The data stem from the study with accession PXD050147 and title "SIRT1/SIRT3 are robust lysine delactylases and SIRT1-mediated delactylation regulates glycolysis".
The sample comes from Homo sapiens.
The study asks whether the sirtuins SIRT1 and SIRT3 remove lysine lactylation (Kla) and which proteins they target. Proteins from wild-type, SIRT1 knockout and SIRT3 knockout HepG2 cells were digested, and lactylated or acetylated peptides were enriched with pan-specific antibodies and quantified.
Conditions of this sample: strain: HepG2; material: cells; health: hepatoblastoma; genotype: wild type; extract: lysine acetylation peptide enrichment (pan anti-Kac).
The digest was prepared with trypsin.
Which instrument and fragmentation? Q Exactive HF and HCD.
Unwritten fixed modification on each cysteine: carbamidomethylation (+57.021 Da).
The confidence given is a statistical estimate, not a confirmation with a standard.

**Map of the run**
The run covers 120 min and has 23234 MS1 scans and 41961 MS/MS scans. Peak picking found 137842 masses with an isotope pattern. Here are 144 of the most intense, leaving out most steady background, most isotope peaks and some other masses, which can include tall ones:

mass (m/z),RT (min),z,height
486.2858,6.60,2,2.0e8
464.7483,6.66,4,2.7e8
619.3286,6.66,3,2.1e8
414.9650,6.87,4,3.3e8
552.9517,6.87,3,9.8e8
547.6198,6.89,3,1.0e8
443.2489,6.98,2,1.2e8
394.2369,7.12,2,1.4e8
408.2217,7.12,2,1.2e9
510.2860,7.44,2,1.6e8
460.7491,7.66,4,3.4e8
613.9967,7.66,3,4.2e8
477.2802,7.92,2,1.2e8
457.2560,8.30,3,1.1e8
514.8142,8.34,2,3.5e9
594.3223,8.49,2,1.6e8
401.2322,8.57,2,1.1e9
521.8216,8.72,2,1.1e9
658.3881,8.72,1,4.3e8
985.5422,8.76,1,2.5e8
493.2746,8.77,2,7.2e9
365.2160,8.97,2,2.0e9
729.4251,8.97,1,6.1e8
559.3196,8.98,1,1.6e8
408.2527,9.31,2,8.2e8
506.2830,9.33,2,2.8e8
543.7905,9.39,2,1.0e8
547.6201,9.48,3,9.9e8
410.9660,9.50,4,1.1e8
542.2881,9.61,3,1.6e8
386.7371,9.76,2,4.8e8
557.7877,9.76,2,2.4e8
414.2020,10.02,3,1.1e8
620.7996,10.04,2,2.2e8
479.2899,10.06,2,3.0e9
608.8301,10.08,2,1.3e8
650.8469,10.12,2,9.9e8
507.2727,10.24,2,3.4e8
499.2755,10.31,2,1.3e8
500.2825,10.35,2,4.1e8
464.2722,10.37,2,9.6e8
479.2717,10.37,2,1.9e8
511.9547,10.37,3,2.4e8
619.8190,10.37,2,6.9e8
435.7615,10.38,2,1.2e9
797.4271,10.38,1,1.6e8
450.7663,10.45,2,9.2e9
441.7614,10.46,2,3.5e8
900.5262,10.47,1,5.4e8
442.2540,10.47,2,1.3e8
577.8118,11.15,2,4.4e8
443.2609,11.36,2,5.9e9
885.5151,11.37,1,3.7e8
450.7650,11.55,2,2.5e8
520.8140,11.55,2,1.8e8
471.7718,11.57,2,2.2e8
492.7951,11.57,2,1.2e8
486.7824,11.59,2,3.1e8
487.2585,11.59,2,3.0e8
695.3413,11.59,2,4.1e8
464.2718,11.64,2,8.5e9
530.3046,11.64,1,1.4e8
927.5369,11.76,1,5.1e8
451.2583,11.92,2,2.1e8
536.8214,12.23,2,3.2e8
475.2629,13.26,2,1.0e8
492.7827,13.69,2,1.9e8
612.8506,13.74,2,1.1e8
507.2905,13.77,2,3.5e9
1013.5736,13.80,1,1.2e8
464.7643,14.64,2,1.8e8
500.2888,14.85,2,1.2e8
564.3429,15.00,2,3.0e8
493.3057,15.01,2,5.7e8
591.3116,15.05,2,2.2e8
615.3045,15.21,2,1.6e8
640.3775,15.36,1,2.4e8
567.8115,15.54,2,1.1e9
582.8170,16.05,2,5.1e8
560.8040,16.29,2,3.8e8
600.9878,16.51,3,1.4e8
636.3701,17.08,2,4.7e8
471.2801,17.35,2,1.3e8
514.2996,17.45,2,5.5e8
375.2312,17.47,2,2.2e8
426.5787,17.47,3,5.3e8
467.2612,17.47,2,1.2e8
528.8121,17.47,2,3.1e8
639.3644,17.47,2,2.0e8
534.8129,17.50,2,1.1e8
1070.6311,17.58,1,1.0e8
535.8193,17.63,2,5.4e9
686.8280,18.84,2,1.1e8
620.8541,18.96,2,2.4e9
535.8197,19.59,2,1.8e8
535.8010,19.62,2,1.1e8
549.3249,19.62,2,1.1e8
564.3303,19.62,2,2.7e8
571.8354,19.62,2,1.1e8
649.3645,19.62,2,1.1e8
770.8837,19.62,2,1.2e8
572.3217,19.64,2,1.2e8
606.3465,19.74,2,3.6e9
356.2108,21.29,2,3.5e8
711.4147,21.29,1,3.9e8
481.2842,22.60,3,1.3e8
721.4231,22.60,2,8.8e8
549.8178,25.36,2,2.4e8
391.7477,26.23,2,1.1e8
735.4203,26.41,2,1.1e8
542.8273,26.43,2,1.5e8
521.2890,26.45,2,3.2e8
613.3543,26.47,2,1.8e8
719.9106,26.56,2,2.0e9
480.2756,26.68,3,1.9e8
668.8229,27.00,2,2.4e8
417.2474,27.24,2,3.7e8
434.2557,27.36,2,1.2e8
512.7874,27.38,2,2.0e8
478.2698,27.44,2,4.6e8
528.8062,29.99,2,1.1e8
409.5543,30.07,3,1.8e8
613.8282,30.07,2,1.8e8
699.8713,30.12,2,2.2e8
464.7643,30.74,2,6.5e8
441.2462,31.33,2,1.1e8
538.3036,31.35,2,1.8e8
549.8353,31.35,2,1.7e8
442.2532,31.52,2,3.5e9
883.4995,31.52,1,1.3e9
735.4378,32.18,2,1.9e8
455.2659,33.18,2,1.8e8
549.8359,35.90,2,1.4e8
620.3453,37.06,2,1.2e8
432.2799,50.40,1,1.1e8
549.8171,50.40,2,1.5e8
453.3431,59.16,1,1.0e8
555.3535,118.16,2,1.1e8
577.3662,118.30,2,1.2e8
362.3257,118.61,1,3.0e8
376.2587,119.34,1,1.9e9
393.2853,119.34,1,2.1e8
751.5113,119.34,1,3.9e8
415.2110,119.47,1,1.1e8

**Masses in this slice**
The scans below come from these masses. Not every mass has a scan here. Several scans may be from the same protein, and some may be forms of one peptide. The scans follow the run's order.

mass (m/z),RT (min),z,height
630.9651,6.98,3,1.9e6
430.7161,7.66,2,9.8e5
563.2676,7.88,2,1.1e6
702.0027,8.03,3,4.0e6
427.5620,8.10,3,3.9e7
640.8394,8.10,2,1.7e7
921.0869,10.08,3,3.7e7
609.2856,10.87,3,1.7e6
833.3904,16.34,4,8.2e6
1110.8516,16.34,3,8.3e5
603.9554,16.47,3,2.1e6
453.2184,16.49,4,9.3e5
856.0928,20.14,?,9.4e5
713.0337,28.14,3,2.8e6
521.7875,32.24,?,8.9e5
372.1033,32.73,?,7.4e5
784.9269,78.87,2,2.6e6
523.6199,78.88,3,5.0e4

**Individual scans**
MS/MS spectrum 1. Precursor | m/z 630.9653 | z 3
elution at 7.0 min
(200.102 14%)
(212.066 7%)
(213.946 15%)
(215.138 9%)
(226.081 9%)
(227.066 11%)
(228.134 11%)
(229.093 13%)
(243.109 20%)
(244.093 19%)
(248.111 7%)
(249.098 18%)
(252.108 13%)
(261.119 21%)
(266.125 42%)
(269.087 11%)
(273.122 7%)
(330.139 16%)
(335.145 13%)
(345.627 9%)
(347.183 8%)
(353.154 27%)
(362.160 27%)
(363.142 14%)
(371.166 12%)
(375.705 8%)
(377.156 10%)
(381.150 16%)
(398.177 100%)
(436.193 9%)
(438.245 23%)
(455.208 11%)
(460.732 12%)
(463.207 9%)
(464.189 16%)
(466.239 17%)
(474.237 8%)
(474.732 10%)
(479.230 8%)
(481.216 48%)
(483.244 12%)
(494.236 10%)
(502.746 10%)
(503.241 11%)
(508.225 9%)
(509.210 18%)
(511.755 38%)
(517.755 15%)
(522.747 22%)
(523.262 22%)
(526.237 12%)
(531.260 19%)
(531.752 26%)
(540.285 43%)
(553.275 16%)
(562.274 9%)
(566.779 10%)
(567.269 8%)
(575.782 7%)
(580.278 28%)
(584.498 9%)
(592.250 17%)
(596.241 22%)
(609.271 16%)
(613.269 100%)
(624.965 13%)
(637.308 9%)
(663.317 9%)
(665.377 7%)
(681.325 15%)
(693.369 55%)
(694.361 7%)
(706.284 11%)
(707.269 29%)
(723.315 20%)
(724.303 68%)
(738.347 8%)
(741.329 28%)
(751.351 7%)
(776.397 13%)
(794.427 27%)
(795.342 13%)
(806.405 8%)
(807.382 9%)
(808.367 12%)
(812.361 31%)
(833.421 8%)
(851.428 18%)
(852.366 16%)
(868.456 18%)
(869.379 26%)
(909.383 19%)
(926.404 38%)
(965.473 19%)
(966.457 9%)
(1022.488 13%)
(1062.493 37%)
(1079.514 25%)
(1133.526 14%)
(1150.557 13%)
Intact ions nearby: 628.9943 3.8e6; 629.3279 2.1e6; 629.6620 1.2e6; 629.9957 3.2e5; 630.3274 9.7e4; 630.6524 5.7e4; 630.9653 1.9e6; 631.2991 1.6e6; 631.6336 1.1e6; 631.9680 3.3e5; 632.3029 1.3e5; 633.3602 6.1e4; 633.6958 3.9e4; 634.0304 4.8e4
Candidate: LTNHGK(ac)TGNGGAQSQHQN
How sure: very high, 99%
From: B-cell CLL/lymphoma 9-like protein (BCL9L, Q86UU0)
Fragment assignments: 398.177 y(3) | 613.269 y(5) | 724.303 y(6)-NH3 | 693.369 b(6) | 481.216 QSQH internal | 266.125 QH internal | 926.404 y(9) | 511.755 b(10)^2+ | 1062.493 b(11)-NH3 | 812.361 y(7) | 741.329 y(6) | 353.154 TNH internal | 794.427 b(7) | 362.160 y(6)-H2O^2+ | 531.752 b(11)-NH3^2+ | 869.379 y(8) | 1079.514 b(11) | 438.245 a(4) | 523.262 b(5) | 596.241 y(5)-NH3 | 261.119 y(2) | 243.109 y(2)-H2O | 723.315 y(6)-H2O | 531.260 b(11)-H2O^2+ | 965.473 b(9) | 244.093 y(2)-NH3 | 909.383 y(9)-NH3 | 851.428 b(8) | 509.210 y(4)-NH3 | 466.239 b(4) | 381.150 y(3)-NH3 | 852.366 y(8)-NH3 | 330.139 TGNG internal | 1133.526 b(12)-NH3 | 200.102 AQ internal | 624.965 parent-H2O^3+ | 1150.557 b(12) | 335.145 TNH-H2O internal | 229.093 GNG internal | 795.342 y(7)-NH3 | 1022.488 b(10) | 252.108 NH internal | 776.397 b(7)-H2O | 526.237 y(4) | 371.166 y(6)^2+ | 483.244 b(9)^2+ | 503.241 b(10)-NH3^2+ | 228.134 GK(ac) internal | 502.746 b(10)-H2O^2+ | 474.732 b(9)-NH3^2+ | 566.779 b(12)-H2O^2+ | 508.225 y(4)-H2O | 807.382 b(16)-NH3^2+ | 215.138 b(2) | 567.269 b(12)-NH3^2+ | 347.183 b(6)^2+ | 474.237 b(9)-H2O^2+ | 738.347 b(15)-H2O^2+ | 833.421 b(8)-H2O | 575.782 b(12)^2+

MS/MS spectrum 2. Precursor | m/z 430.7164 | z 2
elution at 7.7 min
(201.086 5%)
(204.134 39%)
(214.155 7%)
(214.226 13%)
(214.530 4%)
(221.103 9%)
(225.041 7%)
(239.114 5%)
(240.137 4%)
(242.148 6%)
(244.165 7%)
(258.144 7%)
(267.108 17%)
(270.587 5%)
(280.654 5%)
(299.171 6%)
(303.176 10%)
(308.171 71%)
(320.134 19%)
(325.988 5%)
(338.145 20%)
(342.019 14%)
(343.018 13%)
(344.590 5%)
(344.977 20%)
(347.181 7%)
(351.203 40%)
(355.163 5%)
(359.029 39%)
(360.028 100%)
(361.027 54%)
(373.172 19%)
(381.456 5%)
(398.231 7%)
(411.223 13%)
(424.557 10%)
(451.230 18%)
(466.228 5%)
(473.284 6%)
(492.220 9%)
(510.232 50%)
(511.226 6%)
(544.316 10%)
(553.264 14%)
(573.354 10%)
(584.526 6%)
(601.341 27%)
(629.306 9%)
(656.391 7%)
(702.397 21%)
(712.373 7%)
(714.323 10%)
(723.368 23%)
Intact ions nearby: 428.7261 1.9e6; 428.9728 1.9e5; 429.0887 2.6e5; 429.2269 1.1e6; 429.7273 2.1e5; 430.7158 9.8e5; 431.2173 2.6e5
Candidate: HK(ac)SDFGK
How sure: very high, 99%
From: Calreticulin (CALR, P27797)
Fragment assignments: 308.171 b(2) | 510.232 b(4) | 351.203 y(3) | 204.134 y(2) | 723.368 y(6) | 373.172 K(ac)SD internal | 553.264 y(5) | 714.323 b(6) | 492.220 b(4)-H2O | 466.228 y(4) | 355.163 K(ac)SD-H2O internal

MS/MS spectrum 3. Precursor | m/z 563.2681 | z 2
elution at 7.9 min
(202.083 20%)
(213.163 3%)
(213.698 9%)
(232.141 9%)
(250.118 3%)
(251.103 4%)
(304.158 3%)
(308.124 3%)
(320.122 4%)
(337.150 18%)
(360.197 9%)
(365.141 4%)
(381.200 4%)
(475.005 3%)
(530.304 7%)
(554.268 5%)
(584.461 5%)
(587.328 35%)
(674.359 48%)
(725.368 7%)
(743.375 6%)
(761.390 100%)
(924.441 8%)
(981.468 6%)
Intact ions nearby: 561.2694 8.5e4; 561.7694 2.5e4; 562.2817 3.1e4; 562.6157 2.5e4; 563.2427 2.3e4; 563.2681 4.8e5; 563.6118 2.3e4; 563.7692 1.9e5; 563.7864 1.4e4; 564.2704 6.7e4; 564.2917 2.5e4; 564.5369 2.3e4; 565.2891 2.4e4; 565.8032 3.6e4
Candidate: SGGYSSGK(ac)QGR
How sure: very high, 99%
From: Protein disulfide-isomerase A6 (PDIA6, Q15084)
Fragment assignments: 761.390 y(7) | 674.359 y(6) | 587.328 y(5) | 202.083 b(3) | 337.150 a(4) | 360.197 y(3) | 232.141 y(2) | 924.441 y(8) | 530.304 y(4) | 743.375 y(7)-H2O | 981.468 y(9) | 554.268 parent-H2O^2+ | 251.103 YS internal | 365.141 b(4) | 381.200 y(7)^2+ | 308.124 GYS internal

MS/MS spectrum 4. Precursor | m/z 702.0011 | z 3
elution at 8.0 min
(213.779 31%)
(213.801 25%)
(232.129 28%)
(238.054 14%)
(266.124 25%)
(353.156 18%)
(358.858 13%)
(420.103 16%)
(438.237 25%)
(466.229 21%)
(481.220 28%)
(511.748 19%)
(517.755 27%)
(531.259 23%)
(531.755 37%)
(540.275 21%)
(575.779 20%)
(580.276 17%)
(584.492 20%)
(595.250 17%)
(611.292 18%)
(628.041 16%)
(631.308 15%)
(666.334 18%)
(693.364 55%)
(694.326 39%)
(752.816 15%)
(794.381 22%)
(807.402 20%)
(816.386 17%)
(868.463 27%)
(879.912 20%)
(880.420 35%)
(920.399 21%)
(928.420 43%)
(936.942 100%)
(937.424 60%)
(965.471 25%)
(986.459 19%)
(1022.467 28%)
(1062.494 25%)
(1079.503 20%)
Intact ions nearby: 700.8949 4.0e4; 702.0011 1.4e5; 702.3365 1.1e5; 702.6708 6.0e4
Against scan 1, this peptide measures about 213.11 Da heavier. Recurring here: scan 1's b(4), b(6), b(9), b(10)^2+, b(11) and b(12)^2+. Moved by the same mass: that scan's y(3) to 611.292 (y(5) here).
Candidate: LTNHGK(ac)TGNGGAQSQHQNVN
How sure: high, 85%
Other contenders: something else (very low, 15%)
From: B-cell CLL/lymphoma 9-like protein (BCL9L, Q86UU0)
Fragment assignments: 936.942 b(18)^2+ | 937.424 y(8)-NH3 | 693.364 b(6) | 928.420 b(18)-NH3^2+ | 531.755 b(11)-NH3^2+ | 880.420 b(17)^2+ M+1 | 232.129 y(2) | 965.471 b(9) | 266.124 QH internal | 1062.494 b(11)-NH3 | 531.259 b(11)-H2O^2+ | 466.229 b(4) | 540.275 b(11)^2+ | 879.912 b(17)^2+ | 575.779 b(12)^2+ | 1079.503 b(11) | 511.748 b(10)^2+ | 986.459 b(19)^2+ | 353.156 TNH internal | 611.292 y(5) | 631.308 b(13)-NH3^2+

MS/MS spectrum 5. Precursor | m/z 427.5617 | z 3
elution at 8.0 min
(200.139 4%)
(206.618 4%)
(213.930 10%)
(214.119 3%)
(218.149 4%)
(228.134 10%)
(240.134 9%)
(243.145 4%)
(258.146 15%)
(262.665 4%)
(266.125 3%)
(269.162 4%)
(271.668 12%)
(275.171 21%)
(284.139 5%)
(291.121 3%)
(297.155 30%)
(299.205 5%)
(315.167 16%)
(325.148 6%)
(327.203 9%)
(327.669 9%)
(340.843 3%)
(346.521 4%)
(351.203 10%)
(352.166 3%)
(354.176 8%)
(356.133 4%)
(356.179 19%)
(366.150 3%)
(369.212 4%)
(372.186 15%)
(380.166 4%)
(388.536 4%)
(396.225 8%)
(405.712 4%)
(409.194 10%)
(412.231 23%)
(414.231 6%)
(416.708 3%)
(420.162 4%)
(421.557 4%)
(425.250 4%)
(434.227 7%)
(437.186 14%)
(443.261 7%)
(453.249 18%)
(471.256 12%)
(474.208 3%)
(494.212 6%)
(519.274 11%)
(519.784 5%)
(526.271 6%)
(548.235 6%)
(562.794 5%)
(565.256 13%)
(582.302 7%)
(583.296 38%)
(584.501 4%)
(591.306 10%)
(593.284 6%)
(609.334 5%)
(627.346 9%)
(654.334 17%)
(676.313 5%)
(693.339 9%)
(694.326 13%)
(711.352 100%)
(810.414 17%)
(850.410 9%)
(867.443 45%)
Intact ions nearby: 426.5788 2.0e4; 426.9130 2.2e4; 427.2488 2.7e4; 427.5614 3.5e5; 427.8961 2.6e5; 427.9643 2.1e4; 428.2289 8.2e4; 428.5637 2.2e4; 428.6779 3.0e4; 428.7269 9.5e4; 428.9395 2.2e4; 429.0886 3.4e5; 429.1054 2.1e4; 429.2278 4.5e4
Candidate: VGSK(ac)GVGAGNHGAK
How sure: very high, 99%
From: B-cell CLL/lymphoma 9-like protein (BCL9L, Q86UU0)
Fragment assignments: 711.352 y(8) | 867.443 y(10) | 583.296 y(6) | 297.155 GSK(ac)-H2O internal | 412.231 y(4) | 275.171 y(3) | 356.179 y(8)^2+ | 453.249 b(5)-H2O | 810.414 y(9) | 654.334 y(7) | 315.167 GSK(ac) internal | 372.186 GSK(ac)G internal | 258.146 y(3)-NH3 | 694.326 y(8)-NH3 | 471.256 b(5) | 519.274 y(11)^2+ | 228.134 K(ac)G internal | 591.306 y(13)^2+ | 850.410 y(10)-NH3 | 327.203 K(ac)GV internal | 327.669 y(7)^2+ | 627.346 b(7) | 396.225 b(4)-H2O | 434.227 y(10)^2+ | 582.302 y(13)-H2O^2+ | 443.261 a(5) | 414.231 b(4) | 526.271 y(5) | 609.334 b(7)-H2O | 562.794 y(12)^2+ | 200.139 y(2)-H2O | 206.618 y(4)^2+ | 405.712 y(9)^2+ | 421.557 parent-H2O^3+ | 218.149 y(2) | 346.521 y(11)^3+ | 380.166 AGNH internal | 266.125 HGA internal | 366.150 GNHG internal | 214.119 GVG internal

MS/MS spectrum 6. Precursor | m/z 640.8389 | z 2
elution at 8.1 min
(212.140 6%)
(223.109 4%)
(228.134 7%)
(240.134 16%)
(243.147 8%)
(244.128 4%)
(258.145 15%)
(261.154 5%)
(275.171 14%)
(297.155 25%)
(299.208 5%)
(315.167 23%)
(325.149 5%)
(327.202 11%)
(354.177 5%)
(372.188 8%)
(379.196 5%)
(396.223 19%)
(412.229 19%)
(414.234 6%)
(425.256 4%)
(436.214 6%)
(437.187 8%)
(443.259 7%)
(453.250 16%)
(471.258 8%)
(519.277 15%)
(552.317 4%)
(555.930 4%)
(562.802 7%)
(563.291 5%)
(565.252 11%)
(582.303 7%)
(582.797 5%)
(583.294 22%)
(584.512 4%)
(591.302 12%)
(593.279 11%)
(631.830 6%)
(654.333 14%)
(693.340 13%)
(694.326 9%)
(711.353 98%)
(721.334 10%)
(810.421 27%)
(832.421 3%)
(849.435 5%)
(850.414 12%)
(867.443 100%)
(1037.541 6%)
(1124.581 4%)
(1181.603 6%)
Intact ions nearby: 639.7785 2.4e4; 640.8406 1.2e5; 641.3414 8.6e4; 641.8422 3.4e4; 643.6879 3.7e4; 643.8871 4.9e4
Same neutral mass as scan 5, at another charge and at about the same time. The peaks in common include that scan's y(4), y(6), y(7), y(8), y(9), y(10), y(11)^2+ and y(13)^2+.
Candidate: VGSK(ac)GVGAGNHGAK
How sure: very high, 99%
From: B-cell CLL/lymphoma 9-like protein (BCL9L, Q86UU0)
Fragment assignments: 867.443 y(10) | 711.353 y(8) | 810.421 y(9) | 297.155 GSK(ac)-H2O internal | 315.167 GSK(ac) internal | 583.294 y(6) | 412.229 y(4) | 396.223 b(4)-H2O | 453.250 b(5)-H2O | 258.145 y(3)-NH3 | 519.277 y(11)^2+ | 654.333 y(7) | 275.171 y(3) | 591.302 y(13)^2+ | 850.414 y(10)-NH3 | 327.202 K(ac)GV internal | 694.326 y(8)-NH3 | 372.188 GSK(ac)G internal | 471.258 b(5) | 582.303 y(13)-H2O^2+ | 228.134 K(ac)G internal | 443.259 a(5) | 1181.603 y(13) | 1037.541 y(11) | 631.830 parent-H2O^2+ | 414.234 b(4) | 582.797 y(13)-NH3^2+ | 244.128 b(3) | 1124.581 y(12) | 552.317 b(6)-H2O

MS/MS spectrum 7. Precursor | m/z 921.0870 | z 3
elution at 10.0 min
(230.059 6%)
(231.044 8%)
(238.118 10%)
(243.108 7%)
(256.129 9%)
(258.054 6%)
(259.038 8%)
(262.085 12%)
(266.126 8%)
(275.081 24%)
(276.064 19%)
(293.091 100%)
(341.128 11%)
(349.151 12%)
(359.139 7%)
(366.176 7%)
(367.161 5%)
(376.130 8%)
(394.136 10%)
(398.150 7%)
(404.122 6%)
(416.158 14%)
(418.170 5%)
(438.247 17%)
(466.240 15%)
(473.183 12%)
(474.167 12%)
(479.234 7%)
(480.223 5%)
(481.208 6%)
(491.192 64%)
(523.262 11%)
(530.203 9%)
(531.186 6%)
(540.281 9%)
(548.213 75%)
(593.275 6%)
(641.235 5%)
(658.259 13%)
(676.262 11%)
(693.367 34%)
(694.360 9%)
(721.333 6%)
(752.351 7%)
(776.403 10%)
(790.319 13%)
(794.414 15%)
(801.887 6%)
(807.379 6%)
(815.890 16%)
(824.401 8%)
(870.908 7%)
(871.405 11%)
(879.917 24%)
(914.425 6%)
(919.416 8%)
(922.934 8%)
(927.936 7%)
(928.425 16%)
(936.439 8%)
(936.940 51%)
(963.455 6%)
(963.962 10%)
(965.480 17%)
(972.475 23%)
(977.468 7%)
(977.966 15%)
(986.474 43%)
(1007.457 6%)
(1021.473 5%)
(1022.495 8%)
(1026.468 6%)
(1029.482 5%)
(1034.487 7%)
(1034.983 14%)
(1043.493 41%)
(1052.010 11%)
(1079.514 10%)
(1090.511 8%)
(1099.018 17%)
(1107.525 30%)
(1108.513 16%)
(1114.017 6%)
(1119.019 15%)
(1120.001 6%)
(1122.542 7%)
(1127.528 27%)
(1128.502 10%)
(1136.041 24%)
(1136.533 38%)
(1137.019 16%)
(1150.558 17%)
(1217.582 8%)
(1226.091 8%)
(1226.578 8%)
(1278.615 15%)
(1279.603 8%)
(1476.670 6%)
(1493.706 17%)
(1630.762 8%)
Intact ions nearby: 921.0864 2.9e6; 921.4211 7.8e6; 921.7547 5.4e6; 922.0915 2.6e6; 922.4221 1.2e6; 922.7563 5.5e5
Compared with scan 4, the neutral mass is about 657.26 Da heavier. Recurring here: scan 4's b(4), b(6), b(9), b(11), b(17)^2+, b(18)^2+ and b(19)^2+.
Candidate: LTNHGK(ac)TGNGGAQSQHQNVNQGPTCN
How sure: very high, 99%
From: B-cell CLL/lymphoma 9-like protein (BCL9L, Q86UU0)
Fragment assignments: 293.091 y(2) | 548.213 y(5) | 491.192 y(4) | 936.940 b(18)^2+ | 986.474 b(19)^2+ | 1043.493 b(20)^2+ | 693.367 b(6) | 1107.525 b(21)^2+ | 1127.528 b(22)-NH3^2+ | 1136.041 b(22)^2+ | 275.081 y(2)-H2O | 879.917 b(17)^2+ | 276.064 y(2)-NH3 | 1099.018 b(21)-NH3^2+ | 965.480 b(9) | 1493.706 b(15) | 1150.558 b(12) | 438.247 a(4) | 815.890 b(16)^2+ | 928.425 b(18)-NH3^2+ | 794.414 b(7) | 466.240 b(4) | 1278.615 b(13) | 977.966 b(19)-NH3^2+ | 1034.983 b(20)-NH3^2+ | 416.158 GPTC internal | 658.259 y(6)-H2O | 790.319 y(7) | 262.085 TC internal | 474.167 y(4)-NH3 | 473.183 y(4)-H2O | 871.405 b(17)-NH3^2+ | 341.128 PTC-H2O internal | 523.262 b(5) | 394.136 y(3) | 238.118 GPT-H2O internal | 1079.514 b(11) | 776.403 b(7)-H2O | 530.203 y(5)-H2O | 256.129 GPT internal | 1630.762 b(16) | 1022.495 b(10) | 1226.578 b(24)-NH3^2+ | 266.126 QH internal | 376.130 y(3)-H2O | 977.468 b(19)-H2O^2+ | 243.108 QN internal | 359.139 PTC internal | 870.908 b(17)-H2O^2+ | 927.936 b(18)-H2O^2+ | 1034.487 b(20)-H2O^2+ | 479.234 NHGK(ac) internal | 531.186 y(5)-NH3 | 807.379 b(16)-NH3^2+ | 1476.670 b(15)-NH3 | 1120.001 y(21)^2+

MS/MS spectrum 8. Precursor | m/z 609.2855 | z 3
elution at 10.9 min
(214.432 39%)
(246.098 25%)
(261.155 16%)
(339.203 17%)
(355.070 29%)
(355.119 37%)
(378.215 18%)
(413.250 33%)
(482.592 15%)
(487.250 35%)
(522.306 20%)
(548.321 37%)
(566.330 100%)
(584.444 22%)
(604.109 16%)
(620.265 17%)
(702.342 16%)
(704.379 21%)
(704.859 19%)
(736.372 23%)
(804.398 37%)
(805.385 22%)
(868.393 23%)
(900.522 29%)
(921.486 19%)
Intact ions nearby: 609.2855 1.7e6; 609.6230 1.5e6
Candidate: GHCPPAPAK(ac)PM(ox)HPENK
How sure: high, 90%
From: B-cell CLL/lymphoma 9-like protein (BCL9L, Q86UU0)
Fragment assignments: 804.398 y(7)-CH4SO | 355.119 b(3) | 487.250 y(4) | 868.393 y(7) | 736.372 y(13)^2+ | 339.203 PAK(ac) internal | 620.265 b(6) | 261.155 y(2)

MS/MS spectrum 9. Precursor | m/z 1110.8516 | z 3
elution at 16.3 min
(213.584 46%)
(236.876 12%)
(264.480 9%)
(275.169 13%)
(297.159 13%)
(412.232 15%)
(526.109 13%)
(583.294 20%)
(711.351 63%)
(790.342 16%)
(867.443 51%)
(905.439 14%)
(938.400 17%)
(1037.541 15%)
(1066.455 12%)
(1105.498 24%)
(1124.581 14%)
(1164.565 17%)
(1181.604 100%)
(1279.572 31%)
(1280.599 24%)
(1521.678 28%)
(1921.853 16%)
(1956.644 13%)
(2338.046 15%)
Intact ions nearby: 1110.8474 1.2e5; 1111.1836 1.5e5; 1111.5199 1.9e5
Relative to scan 5, this peptide measures about 2049.87 Da heavier. Shared peaks include scan 5's y(3), y(4), y(6), y(8) and y(10).
Candidate: TGNGGAQSQHQNVNQGPTCNVGSK(ac)GVGAGNHGAK
How sure: high, 90%
From: B-cell CLL/lymphoma 9-like protein (BCL9L, Q86UU0)
Fragment assignments: 1181.604 y(13) | 711.351 y(8) | 867.443 y(10) | 1279.572 b(13) | 1521.678 b(15) | 583.294 y(6) | 938.400 b(10) | 1164.565 y(13)-NH3 | 1037.541 y(11) | 412.232 y(4) | 1124.581 y(12) | 905.439 y(19)^2+ | 275.169 y(3) | 1066.455 b(11)

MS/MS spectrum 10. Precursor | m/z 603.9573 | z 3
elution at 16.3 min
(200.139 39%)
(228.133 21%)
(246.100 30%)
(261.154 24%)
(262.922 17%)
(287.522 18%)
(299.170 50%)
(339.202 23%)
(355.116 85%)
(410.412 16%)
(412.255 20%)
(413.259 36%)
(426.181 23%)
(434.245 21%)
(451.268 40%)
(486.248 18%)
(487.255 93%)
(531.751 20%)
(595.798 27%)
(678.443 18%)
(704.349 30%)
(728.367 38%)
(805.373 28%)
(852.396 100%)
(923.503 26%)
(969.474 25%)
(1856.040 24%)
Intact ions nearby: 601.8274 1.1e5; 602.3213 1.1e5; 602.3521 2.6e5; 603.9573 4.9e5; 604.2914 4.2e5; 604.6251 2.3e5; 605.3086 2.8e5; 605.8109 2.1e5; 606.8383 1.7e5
Compared with scan 8, this peptide measures about 15.98 Da lighter. Shared peaks include that scan's b(3) and y(2). Moved by the same mass, divided by the ion's charge: scan 8's y(7) to 852.396, y(13)^2+ to 728.367.
Candidate: GHCPPAPAK(ac)PMHPENK
How sure: high, 90%
From: B-cell CLL/lymphoma 9-like protein (BCL9L, Q86UU0)
Fragment assignments: 852.396 y(7) | 355.116 b(3) | 728.367 y(13)^2+ | 704.349 PAK(ac)PMH internal | 595.798 y(10)^2+ | 261.154 y(2) | 339.202 PAK(ac) internal

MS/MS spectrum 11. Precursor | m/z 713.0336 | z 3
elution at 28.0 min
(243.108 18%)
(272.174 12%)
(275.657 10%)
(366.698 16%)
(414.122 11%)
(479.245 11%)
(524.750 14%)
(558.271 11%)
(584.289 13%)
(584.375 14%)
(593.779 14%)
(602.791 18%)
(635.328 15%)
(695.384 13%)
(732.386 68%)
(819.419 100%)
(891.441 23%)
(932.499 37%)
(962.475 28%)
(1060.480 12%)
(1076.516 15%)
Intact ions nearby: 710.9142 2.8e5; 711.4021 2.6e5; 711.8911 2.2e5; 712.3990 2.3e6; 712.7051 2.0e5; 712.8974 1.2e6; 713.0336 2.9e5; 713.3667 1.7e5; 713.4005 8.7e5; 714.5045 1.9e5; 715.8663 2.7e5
Candidate: GVGAGNHGAK(ac)ANQISPSNSSLK isolated at M+1
How sure: high, 90%
From: B-cell CLL/lymphoma 9-like protein (BCL9L, Q86UU0)
Fragment assignments: 819.419 y(8) | 732.386 y(7) | 932.499 y(9) | 962.475 b(11) | 891.441 b(10) | 243.108 NQ internal | 602.791 b(13)^2+ | 366.698 y(7)^2+ | 635.328 y(6) | 1076.516 b(12) | 593.779 b(13)-H2O^2+

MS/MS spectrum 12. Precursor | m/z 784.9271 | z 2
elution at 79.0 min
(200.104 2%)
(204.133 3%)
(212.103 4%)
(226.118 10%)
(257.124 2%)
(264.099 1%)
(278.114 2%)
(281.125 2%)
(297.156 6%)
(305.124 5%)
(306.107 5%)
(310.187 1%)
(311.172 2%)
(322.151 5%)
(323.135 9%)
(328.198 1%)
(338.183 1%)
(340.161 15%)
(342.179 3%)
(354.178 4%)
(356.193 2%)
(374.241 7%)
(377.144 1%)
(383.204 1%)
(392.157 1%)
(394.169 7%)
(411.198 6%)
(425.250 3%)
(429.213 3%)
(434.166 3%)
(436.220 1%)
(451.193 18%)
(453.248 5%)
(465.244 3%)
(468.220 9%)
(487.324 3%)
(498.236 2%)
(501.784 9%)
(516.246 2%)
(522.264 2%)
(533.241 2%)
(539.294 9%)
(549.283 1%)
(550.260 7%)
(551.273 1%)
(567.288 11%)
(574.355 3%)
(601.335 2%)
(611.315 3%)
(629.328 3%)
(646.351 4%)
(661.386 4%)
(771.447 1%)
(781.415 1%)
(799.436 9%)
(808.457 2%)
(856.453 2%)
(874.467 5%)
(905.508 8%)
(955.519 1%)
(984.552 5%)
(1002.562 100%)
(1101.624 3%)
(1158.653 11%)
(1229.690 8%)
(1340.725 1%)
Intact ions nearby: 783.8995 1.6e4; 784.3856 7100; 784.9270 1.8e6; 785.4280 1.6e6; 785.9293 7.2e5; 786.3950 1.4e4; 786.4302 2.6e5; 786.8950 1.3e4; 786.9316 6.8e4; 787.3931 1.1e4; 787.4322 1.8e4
Candidate: NPQAGVPPFSSLK(ac)GK
How sure: very high, 98%
From: B-cell CLL/lymphoma 9-like protein (BCL9L, Q86UU0)
Fragment assignments: 1002.562 y(9) | 451.193 b(5)-NH3 | 340.161 b(3) | 567.288 b(6) | 1158.653 y(11) | 226.118 PQ internal | 468.220 b(5) | 539.294 a(6) | 501.784 y(9)^2+ | 323.135 b(3)-NH3 | 1229.690 y(12) | 905.508 y(8) | 550.260 b(6)-NH3 | 374.241 y(3) | 394.169 b(4)-NH3 | 411.198 b(4) | 297.156 PQA internal | 984.552 y(9)-H2O | 453.248 PQAGV internal | 322.151 b(3)-H2O | 354.178 PQAG internal | 661.386 y(6) | 212.103 b(2) | 629.328 PPFSSL internal | 429.213 PPFS internal | 574.355 y(5) | 1101.624 y(10) | 487.324 y(4) | 342.179 PPF internal | 204.133 y(2) | 200.104 QA internal | 257.124 QAG internal | 516.246 PPFSS internal | 808.457 y(7) | 356.193 QAGV internal | 549.283 b(6)-H2O | 1340.725 y(13)-NH3 | 383.204 a(4)

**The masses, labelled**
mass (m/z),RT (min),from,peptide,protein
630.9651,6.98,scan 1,LTNHGK(ac)TGNGGAQSQHQN,BCL9L
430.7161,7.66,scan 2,HK(ac)SDFGK,CALR
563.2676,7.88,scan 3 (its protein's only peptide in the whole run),SGGYSSGK(ac)QGR,PDIA6 (rests on one peptide)
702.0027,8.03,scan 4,LTNHGK(ac)TGNGGAQSQHQNVN,BCL9L
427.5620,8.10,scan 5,VGSK(ac)GVGAGNHGAK,BCL9L
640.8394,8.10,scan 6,VGSK(ac)GVGAGNHGAK,BCL9L
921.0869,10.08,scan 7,LTNHGK(ac)TGNGGAQSQHQNVNQGPTCN,BCL9L
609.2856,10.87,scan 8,GHCPPAPAK(ac)PM(ox)HPENK,BCL9L
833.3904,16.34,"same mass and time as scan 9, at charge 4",TGNGGAQSQHQNVNQGPTCNVGSK(ac)GVGAGNHGAK,BCL9L
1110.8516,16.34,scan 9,TGNGGAQSQHQNVNQGPTCNVGSK(ac)GVGAGNHGAK,BCL9L
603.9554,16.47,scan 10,GHCPPAPAK(ac)PMHPENK,BCL9L
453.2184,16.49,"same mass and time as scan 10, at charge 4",GHCPPAPAK(ac)PMHPENK,BCL9L
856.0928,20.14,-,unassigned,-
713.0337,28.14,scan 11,GVGAGNHGAK(ac)ANQISPSNSSLK isolated at M+1,BCL9L
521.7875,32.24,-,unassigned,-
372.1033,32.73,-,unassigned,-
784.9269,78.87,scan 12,NPQAGVPPFSSLK(ac)GK,BCL9L
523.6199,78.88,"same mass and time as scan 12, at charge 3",NPQAGVPPFSSLK(ac)GK,BCL9L

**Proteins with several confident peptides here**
- Scans 1, 4, 5, 6, 7, 8, 9, 10, 11 and 12: 8 peptides of B-cell CLL/lymphoma 9-like protein (BCL9L, Q86UU0). These scans cover residues 28-110 of its 1499 residues.